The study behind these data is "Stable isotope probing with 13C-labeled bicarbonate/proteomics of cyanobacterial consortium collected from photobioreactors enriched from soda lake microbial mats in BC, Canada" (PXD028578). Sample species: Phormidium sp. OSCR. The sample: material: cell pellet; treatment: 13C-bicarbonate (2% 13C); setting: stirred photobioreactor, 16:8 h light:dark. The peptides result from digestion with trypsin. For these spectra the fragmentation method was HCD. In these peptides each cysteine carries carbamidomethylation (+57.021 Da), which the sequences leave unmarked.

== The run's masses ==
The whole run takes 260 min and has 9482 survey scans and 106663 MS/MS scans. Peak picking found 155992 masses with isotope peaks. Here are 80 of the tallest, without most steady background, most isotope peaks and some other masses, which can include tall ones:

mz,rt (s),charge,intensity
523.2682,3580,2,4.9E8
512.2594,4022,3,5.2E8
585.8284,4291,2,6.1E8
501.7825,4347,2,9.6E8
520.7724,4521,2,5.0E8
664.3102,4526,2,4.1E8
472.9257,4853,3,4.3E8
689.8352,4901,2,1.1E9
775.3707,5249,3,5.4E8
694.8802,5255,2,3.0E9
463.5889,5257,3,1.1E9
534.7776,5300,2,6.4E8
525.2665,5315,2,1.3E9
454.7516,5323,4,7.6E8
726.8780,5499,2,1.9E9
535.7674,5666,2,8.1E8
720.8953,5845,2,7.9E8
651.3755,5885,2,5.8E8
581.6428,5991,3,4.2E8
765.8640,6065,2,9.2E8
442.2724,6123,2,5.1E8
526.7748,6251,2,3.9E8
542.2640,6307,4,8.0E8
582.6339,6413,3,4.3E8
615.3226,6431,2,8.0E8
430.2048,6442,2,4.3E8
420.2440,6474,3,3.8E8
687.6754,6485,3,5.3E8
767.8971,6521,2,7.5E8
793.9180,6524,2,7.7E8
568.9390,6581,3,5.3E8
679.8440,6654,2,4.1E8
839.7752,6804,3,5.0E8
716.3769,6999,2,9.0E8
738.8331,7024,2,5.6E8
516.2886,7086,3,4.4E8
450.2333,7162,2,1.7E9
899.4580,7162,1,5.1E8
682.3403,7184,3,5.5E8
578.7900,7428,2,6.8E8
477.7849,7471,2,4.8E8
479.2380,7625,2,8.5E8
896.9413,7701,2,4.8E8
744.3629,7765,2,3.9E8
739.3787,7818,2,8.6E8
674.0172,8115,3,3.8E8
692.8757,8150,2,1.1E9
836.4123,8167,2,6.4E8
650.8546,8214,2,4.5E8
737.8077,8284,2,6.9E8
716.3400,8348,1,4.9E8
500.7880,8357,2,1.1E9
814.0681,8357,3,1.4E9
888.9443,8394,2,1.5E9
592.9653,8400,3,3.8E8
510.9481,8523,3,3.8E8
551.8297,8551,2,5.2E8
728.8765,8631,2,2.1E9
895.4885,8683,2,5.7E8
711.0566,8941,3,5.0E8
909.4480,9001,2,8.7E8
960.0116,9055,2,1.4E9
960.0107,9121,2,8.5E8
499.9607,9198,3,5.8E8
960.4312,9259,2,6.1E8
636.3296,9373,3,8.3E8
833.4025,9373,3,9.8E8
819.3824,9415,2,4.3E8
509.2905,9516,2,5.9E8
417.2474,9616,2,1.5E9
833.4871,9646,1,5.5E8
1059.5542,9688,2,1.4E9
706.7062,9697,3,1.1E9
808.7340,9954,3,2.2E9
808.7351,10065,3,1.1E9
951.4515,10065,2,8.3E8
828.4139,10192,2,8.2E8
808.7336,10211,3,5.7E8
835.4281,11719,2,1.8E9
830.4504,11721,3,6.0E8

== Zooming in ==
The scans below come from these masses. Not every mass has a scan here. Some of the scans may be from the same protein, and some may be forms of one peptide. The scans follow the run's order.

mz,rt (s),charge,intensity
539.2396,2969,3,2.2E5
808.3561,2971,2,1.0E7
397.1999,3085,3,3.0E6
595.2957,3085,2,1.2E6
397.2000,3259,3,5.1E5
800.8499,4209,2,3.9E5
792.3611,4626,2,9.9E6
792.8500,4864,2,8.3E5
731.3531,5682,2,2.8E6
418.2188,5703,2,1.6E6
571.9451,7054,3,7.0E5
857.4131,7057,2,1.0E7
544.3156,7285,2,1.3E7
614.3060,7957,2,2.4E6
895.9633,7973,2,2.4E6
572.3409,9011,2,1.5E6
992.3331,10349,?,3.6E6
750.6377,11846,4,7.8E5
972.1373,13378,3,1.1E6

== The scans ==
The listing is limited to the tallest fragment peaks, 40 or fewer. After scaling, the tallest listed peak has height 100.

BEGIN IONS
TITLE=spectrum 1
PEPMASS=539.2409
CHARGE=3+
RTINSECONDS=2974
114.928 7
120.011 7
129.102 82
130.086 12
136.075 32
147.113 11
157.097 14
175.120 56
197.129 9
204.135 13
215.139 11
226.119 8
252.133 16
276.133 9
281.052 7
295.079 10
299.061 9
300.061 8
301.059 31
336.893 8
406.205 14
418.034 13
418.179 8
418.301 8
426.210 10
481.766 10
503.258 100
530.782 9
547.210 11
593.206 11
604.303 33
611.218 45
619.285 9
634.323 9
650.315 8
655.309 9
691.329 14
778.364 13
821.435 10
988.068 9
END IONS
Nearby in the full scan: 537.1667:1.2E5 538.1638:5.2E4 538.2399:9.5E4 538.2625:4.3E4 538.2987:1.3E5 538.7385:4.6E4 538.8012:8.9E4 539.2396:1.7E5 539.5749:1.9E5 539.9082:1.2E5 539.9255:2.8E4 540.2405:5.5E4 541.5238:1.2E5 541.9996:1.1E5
First choice: M[Oxidation]M[Oxidation]GSTALNSSTPSGSR, firm
Annotation:
ion	m/z
y1+	175.120
y4+	406.205
y5+	503.258
y5++	252.133
y6+	604.303
y7+	691.329
y8+	778.364
b2+	295.079
b6+	611.218
b6-H2O+	593.206

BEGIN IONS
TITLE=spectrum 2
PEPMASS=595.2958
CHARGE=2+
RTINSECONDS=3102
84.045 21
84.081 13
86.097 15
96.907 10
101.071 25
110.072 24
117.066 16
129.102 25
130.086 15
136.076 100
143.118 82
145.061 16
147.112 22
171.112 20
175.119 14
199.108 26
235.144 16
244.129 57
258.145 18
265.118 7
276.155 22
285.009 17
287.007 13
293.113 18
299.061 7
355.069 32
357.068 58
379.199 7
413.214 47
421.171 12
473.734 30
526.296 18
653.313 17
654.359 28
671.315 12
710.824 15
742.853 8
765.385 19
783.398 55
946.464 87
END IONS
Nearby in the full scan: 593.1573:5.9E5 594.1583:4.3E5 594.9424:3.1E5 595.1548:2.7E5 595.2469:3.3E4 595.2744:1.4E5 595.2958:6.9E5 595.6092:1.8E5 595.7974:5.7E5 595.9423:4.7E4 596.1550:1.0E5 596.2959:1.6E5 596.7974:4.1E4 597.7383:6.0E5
First choice: SGVYEQLHEK, firm
Annotation:
ion	m/z
y1+	147.112
y2+	276.155
y3+	413.214
y4+	526.296
y5+	654.359
y6+	783.398
y7+	946.464
y7++	473.734
b2+	145.061
b3+	244.129
y1-H2O+	129.102
y1-NH3+	130.086
y2-H2O+	258.145
y6-H2O+	765.385
a2+	117.066
int YE-CO	265.118
int YE	293.113
int YEQ	421.171
E-H2O immonium	84.045
K-NH3 immonium	84.081
L/I immonium	86.097
Q immonium	101.071
H immonium	110.072
Y immonium	136.076

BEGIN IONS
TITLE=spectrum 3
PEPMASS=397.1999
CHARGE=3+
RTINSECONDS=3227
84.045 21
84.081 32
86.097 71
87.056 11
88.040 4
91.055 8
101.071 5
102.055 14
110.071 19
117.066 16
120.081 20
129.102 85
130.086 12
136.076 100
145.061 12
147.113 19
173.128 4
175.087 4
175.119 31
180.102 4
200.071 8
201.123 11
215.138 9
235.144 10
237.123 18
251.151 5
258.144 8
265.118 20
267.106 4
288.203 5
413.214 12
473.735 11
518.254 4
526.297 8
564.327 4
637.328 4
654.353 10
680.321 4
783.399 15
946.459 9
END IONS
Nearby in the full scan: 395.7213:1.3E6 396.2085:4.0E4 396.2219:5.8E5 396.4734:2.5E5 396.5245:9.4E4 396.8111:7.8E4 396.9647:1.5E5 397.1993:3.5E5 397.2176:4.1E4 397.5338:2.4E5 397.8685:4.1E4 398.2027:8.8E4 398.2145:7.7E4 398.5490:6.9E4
The same neutral mass as scan 2, at another charge, but 2 min later. Recurring here: that scan's b2+, y1+, y3+, y4+, y5+, y6+, y7+ and y7++.
First choice: SGVYEQLHEK, firm
Annotation:
ion	m/z
y1+	147.113
y3+	413.214
y4+	526.297
y5+	654.353
y6+	783.399
y7+	946.459
y7++	473.735
b2+	145.061
y1-H2O+	129.102
y1-NH3+	130.086
y2-H2O+	258.144
y5-NH3+	637.328
a2+	117.066
int LH	251.151
E-H2O immonium	84.045
K-NH3 immonium	84.081
L/I immonium	86.097
Q immonium	101.071
E immonium	102.055
H immonium	110.071
Y immonium	136.076

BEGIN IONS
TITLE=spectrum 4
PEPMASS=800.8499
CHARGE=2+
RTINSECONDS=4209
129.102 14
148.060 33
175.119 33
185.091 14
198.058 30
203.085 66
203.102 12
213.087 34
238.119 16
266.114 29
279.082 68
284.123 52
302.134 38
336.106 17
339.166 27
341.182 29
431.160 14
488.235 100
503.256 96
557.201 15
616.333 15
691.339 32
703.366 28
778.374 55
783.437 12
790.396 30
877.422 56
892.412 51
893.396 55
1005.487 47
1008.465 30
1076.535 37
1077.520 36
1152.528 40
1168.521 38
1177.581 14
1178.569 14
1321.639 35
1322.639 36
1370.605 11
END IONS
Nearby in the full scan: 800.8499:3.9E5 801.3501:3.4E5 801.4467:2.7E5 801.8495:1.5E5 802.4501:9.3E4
First choice: MM[Oxidation]GSTALN[Deamidated]SSTPSGSR, speculative or M[Oxidation]MGSTALN[Deamidated]SSTPSGSR, speculative or M[Oxidation]MGSTALNSSTPSGSR selected as M+1, speculative
Annotation under the best match:
ion	m/z
y1+	175.119
y5+	503.256
y7+	691.339
y8+	778.374
y9+	893.396
y11+	1077.520
y12+	1178.569
y14+	1322.639
b2+	279.082
b3+	336.106

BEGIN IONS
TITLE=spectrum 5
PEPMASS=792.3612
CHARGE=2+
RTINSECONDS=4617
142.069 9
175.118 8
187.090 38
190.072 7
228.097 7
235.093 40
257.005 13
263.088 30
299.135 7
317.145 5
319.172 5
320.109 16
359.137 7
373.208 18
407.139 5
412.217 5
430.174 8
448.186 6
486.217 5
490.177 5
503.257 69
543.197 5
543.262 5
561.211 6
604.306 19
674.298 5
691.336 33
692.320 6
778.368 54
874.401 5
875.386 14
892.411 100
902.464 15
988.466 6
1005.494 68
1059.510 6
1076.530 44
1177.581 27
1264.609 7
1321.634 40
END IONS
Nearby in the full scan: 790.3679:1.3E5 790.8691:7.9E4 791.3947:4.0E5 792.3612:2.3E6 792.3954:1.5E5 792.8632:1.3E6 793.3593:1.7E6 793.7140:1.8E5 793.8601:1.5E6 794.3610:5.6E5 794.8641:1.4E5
Relative to scan 1, this peptide measures about 31.99 Da lighter. Shared peaks include scan 1's y1+, y5+, y6+, y7+ and y8+. Shifted by that mass: that scan's b2+ to 263.088.
First choice: MMGSTALNSSTPSGSR, firm
Annotation:
ion	m/z
y1+	175.118
y3+	319.172
y5+	503.257
y6+	604.306
y7+	691.336
y8+	778.368
y9+	892.411
y10+	1005.494
y11+	1076.530
y12+	1177.581
y13+	1264.609
y14+	1321.634
b2+	263.088
b3+	320.109
b4+	407.139
y9-H2O+	874.401
y10-NH3+	988.466
y11-NH3+	1059.510
b5-H2O+	490.177
b6-H2O+	561.211
b7-H2O+	674.298
a2+	235.093
int GSTA	317.145
int STAL	373.208

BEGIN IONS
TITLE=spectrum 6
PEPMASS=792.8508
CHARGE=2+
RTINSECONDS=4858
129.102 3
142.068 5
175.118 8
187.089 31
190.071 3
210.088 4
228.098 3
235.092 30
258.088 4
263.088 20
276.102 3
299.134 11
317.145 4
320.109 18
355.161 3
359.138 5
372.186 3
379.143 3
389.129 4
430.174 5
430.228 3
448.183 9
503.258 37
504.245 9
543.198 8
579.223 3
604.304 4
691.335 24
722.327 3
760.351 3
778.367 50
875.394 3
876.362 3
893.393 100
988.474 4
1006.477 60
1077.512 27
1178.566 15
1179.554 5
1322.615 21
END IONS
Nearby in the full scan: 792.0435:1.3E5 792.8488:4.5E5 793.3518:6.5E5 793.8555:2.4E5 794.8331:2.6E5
Compared with scan 5, the neutral mass is about 0.98 Da heavier. Recurring here: that scan's b2+, b3+, y1+, y5+, y6+, y7+ and y8+. Moved by the same mass: scan 5's y9+ to 893.393, y10+ to 1006.477, y11+ to 1077.512, y12+ to 1178.566, y14+ to 1322.615.
First choice: MMGSTALN[Deamidated]SSTPSGSR, firm
Annotation:
ion	m/z
y1+	175.118
y5+	503.258
y6+	604.304
y7+	691.335
y8+	778.367
y9+	893.393
y10+	1006.477
y11+	1077.512
y12+	1178.566
y14+	1322.615
b2+	263.088
b3+	320.109
b6+	579.223
y8-H2O+	760.351
y10-H2O+	988.474
b4-H2O+	389.129
b9-H2O+	876.362
a2+	235.092
int MGS-H2O	258.088
int MGS	276.102
int GSTA	317.145

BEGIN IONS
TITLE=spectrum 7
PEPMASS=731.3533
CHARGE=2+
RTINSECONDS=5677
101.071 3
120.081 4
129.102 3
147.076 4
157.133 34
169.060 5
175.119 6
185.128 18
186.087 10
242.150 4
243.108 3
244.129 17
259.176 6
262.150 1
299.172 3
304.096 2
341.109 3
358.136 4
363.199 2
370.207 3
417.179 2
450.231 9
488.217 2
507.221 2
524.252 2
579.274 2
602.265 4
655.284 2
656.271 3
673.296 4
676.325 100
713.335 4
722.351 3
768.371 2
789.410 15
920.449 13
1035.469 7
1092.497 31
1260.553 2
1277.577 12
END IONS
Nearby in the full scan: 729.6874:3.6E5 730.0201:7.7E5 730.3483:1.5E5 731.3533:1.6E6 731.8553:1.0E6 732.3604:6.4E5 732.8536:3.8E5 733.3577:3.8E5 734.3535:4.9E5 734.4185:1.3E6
First choice: AIGQGDMIPESTSR, firm
Annotation:
ion	m/z
y1+	175.119
y2+	262.150
y3+	363.199
y4+	450.231
y5+	579.274
y6+	676.325
y7+	789.410
y8+	920.449
y9+	1035.469
y10+	1092.497
y12+	1277.577
b2+	185.128
b3+	242.150
b4+	370.207
b7+	673.296
y11-NH3++	602.265
y12-NH3+	1260.553
b7-H2O+	655.284
b7-NH3+	656.271
b8-H2O+	768.371
a2+	157.133
parent-H2O++	722.351
int GQ	186.087
int GQG	243.108
int IGQ	299.172
int GDM	304.096
int GQGD	358.136
int GDMI	417.179
Q immonium	101.071

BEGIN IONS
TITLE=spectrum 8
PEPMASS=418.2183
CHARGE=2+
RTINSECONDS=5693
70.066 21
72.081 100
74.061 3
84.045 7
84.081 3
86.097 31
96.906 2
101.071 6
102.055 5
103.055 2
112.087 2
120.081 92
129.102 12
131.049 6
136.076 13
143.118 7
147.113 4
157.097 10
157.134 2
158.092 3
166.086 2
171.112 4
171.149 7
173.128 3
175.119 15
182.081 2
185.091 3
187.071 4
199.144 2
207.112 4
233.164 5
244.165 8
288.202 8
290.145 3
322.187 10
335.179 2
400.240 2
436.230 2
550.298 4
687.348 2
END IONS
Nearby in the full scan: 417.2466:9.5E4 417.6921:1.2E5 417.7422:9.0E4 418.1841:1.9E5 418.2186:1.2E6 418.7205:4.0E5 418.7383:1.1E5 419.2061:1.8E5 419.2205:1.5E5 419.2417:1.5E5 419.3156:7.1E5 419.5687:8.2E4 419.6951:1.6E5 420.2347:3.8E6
First choice: VGELDFR, good
Annotation:
ion	m/z
y1+	175.119
y2+	322.187
y4+	550.298
b2+	157.097
y1-NH3+	158.092
a2+	129.102
int GE	187.071
V immonium	72.081
E-H2O immonium	84.045
L/I immonium	86.097
E immonium	102.055
R-NH3 immonium	112.087
F immonium	120.081

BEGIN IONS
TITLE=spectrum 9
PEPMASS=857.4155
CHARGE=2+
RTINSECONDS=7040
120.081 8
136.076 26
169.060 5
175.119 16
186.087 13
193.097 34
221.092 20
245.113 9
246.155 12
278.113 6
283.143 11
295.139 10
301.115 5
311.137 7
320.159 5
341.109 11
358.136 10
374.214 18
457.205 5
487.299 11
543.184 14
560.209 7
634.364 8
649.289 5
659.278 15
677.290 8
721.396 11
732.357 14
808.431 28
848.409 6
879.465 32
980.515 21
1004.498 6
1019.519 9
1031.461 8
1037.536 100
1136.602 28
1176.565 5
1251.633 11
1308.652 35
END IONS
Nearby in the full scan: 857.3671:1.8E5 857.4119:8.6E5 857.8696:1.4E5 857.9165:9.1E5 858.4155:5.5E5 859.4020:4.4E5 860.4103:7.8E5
First choice: GYGQGDVGTASSFLQAR, firm
Annotation:
ion	m/z
y1+	175.119
y2+	246.155
y3+	374.214
y4+	487.299
y5+	634.364
y6+	721.396
y7+	808.431
y8+	879.465
y9+	980.515
y10+	1037.536
y11+	1136.602
y12+	1251.633
y13+	1308.652
b2+	221.092
b3+	278.113
b7+	677.290
y10-H2O+	1019.519
b6-H2O+	560.209
b7-H2O+	659.278
a2+	193.097
a7+	649.289
parent-H2O++	848.409
int GQ	186.087
int QGD	301.115
int GQGD	358.136
F immonium	120.081
Y immonium	136.076

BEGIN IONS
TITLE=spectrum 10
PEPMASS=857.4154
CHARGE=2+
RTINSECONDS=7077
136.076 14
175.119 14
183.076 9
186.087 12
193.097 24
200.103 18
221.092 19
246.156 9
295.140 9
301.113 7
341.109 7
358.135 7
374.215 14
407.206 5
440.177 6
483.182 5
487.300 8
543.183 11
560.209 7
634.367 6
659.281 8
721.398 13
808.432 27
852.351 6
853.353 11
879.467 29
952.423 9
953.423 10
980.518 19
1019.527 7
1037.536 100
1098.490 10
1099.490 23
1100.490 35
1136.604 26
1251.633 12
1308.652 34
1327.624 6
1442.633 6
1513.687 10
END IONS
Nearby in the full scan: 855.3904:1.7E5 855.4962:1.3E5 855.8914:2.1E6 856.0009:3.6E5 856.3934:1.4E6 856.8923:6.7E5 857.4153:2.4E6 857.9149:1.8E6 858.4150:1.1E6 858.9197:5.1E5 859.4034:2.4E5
The same precursor as scan 9. Recurring here: that scan's y6+, y7+, y8+, y9+, y10+, y11+, y12+ and y13+.
First choice: GYGQGDVGTASSFLQAR, firm
Annotation:
ion	m/z
y1+	175.119
y2+	246.156
y3+	374.215
y4+	487.300
y5+	634.367
y6+	721.398
y7+	808.432
y8+	879.467
y9+	980.518
y10+	1037.536
y11+	1136.604
y12+	1251.633
y13+	1308.652
b2+	221.092
y10-H2O+	1019.527
b6-H2O+	560.209
b7-H2O+	659.281
a2+	193.097
int GQ	186.087
int QA	200.103
int QGD	301.113
int GQGD	358.135
Y immonium	136.076

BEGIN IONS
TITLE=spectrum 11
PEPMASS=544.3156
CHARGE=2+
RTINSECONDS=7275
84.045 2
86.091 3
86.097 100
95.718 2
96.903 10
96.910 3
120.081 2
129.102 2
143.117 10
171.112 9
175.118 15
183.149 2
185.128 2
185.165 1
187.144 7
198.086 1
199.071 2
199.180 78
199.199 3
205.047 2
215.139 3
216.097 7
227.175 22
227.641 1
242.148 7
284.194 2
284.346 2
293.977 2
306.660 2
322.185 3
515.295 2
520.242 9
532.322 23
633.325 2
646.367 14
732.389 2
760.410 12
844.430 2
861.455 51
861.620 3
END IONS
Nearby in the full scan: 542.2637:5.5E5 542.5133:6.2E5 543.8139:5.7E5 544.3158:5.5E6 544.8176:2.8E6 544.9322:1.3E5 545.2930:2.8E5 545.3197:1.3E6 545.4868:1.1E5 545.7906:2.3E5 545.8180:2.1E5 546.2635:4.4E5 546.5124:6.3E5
First choice: LITNNPIFR, firm
Annotation:
ion	m/z
y1+	175.118
y2+	322.185
y4+	532.322
y5+	646.367
y6+	760.410
y7+	861.455
b2+	227.175
y4-NH3+	515.295
y7-NH3+	844.430
a2+	199.180
int IT-CO	187.144
int TN-H2O	198.086
int IT	215.139
int TN	216.097
L/I immonium	86.097
F immonium	120.081

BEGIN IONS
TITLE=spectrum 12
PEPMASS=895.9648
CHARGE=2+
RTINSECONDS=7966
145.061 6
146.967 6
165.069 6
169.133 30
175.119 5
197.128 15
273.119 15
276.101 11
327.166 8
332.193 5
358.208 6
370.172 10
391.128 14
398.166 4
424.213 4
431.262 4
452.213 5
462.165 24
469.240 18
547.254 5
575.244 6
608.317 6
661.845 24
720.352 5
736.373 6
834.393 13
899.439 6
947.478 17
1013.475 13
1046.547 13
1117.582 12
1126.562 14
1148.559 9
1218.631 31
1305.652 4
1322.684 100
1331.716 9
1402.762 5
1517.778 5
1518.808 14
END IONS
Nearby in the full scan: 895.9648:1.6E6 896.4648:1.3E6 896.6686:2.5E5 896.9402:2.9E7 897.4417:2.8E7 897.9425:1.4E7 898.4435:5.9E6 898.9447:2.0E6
First choice: SGQPVPVLNYQGQTFR, firm
Annotation:
ion	m/z
y1+	175.119
y5+	608.317
y6+	736.373
y7+	899.439
y8+	1013.475
y9+	1126.562
y11+	1322.684
y11++	661.845
y13+	1518.808
b2+	145.061
b3+	273.119
b4+	370.172
b5+	469.240
y11-NH3+	1305.652
b5-NH3+	452.213
int PV-CO	169.133
int PV	197.128
Probably mixed in: M[Oxidation]QDAITAVINSSDVQGK, 2+, precursor 896.94. Ions: b2+ 276.101, y3+ 332.193, b3+ 391.128, y4+ 431.262, b4+ 462.165, y7+ 720.352, y8+ 834.393, y9+ 947.478, y10+ 1046.547, y11+ 1117.582, y12+ 1218.631, y13+ 1331.716, y15+ 1517.778

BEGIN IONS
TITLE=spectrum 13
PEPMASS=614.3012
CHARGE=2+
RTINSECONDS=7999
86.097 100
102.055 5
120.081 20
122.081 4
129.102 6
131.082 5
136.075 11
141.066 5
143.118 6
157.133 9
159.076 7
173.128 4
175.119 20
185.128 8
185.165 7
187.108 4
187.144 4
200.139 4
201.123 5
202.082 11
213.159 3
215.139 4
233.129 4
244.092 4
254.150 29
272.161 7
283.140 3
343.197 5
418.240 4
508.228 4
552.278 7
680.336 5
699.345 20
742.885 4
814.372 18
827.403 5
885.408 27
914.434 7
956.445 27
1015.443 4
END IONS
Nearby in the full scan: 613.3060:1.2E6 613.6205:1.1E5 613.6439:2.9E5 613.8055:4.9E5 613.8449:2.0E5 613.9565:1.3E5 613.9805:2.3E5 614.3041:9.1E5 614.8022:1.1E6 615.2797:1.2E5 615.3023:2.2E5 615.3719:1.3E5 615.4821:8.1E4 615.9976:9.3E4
First choice: GTIAADFTFER, firm
Annotation:
ion	m/z
y1+	175.119
y4+	552.278
y5+	699.345
y6+	814.372
y7+	885.408
y8+	956.445
b2+	159.076
b3+	272.161
b4+	343.197
b2-H2O+	141.066
b3-H2O+	254.150
a2+	131.082
int IA-CO	157.133
int IA	185.128
int TI-CO	187.144
int TI	215.139
L/I immonium	86.097
E immonium	102.055
F immonium	120.081

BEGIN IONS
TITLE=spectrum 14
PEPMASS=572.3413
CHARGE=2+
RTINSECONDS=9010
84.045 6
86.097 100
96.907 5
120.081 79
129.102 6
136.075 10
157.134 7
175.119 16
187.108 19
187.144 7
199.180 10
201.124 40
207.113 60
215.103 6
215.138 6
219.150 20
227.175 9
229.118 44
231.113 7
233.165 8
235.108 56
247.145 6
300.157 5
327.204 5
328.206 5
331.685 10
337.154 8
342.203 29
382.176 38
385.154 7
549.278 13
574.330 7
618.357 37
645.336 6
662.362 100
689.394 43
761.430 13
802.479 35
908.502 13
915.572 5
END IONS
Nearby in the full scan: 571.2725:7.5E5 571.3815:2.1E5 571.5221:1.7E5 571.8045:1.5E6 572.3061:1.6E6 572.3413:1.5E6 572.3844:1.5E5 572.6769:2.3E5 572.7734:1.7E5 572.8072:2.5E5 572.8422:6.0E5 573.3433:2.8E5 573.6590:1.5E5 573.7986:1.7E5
First choice: DLILAGATTLR, firm
Annotation:
ion	m/z
y1+	175.119
y6+	618.357
y7+	689.394
y8+	802.479
b2+	229.118
b3+	342.203
a2+	201.124
L/I immonium	86.097

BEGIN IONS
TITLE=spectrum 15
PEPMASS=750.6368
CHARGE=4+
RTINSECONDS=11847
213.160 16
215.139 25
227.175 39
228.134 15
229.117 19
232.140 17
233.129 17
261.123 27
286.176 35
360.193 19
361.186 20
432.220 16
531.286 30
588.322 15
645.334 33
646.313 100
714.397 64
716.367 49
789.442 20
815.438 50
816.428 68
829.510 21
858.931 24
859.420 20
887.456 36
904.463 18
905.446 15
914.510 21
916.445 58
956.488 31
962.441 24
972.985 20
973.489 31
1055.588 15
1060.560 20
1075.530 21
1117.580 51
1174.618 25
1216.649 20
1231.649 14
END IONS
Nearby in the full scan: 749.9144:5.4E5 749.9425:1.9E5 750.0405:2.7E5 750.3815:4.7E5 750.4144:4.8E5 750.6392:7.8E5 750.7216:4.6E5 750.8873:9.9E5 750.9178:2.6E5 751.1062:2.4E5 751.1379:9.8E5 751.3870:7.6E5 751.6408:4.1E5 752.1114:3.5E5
First choice: LIVTLDGEDVIDCEPVIGYLHR[Methyl]GME[Methyl]K, speculative or LIVTLDGEDVIDCEPVIGYLHRGME[Methyl]K[Methyl], speculative
The site of the modification is ambiguous.
Annotation under the best match:
ion	m/z
y8++	531.286
y10+	1231.649
y12++	714.397
y14++	858.931
y15++	916.445
y16++	972.985
b2+	227.175
b9+	956.488
y16++ isotope	973.489

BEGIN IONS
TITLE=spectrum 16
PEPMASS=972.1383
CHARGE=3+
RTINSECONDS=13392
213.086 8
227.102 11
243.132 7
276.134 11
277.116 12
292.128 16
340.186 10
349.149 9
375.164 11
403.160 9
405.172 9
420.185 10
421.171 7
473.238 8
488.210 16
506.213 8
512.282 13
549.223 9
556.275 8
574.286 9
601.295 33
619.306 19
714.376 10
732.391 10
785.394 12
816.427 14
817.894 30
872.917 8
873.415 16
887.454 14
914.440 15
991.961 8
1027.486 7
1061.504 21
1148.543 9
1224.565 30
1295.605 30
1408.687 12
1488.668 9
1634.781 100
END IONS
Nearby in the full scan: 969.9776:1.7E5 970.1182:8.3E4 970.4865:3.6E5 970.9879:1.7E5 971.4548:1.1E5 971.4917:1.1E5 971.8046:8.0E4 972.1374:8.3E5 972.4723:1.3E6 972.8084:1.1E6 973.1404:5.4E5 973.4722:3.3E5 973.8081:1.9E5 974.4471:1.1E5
First choice: AGFETLIEAGYQPELAYFECLHEVK, firm
Annotation:
ion	m/z
y4+	512.282
y6+	785.394
y7+	914.440
y8+	1061.504
y9+	1224.565
y10+	1295.605
y11+	1408.687
y13+	1634.781
y13++	817.894
y16++	991.961
y17++	1027.486
y19++	1148.543
b3+	276.134
b4+	405.172
b6+	619.306
b7+	732.391
y14-H2O++	872.917
y14-NH3++	873.415
b5-H2O+	488.210
b6-H2O+	601.295
b7-H2O+	714.376
int PE	227.102
int IE	243.132
int FE	277.116
int YQ	292.128
int PEL	340.186
int GYQ	349.149
int ECL	403.160
int AGYQ	420.185
int EAGY	421.171
int PELAY	574.286

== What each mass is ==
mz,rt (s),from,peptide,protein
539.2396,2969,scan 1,M[Oxidation]M[Oxidation]GSTALNSSTPSGSR,-
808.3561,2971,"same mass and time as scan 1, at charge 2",M[Oxidation]M[Oxidation]GSTALNSSTPSGSR,-
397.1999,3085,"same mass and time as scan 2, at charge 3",SGVYEQLHEK,-
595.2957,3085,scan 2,SGVYEQLHEK,-
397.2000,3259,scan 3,SGVYEQLHEK,-
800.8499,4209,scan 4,MM[Oxidation]GSTALN[Deamidated]SSTPSGSR (only a guess),-
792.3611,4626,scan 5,MMGSTALNSSTPSGSR,-
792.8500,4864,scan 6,MMGSTALN[Deamidated]SSTPSGSR,-
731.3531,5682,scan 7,AIGQGDMIPESTSR,-
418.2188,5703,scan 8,VGELDFR,-
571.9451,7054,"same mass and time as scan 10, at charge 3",GYGQGDVGTASSFLQAR,-
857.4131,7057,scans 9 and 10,GYGQGDVGTASSFLQAR,-
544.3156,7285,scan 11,LITNNPIFR,ndhH
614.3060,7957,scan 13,GTIAADFTFER,-
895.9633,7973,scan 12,SGQPVPVLNYQGQTFR,-
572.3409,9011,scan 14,DLILAGATTLR,-
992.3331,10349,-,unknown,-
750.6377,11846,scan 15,LIVTLDGEDVIDCEPVIGYLHR[Methyl]GME[Methyl]K (only a guess),"a variant or close relative of ndhH, if the peptide is right"
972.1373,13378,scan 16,AGFETLIEAGYQPELAYFECLHEVK,-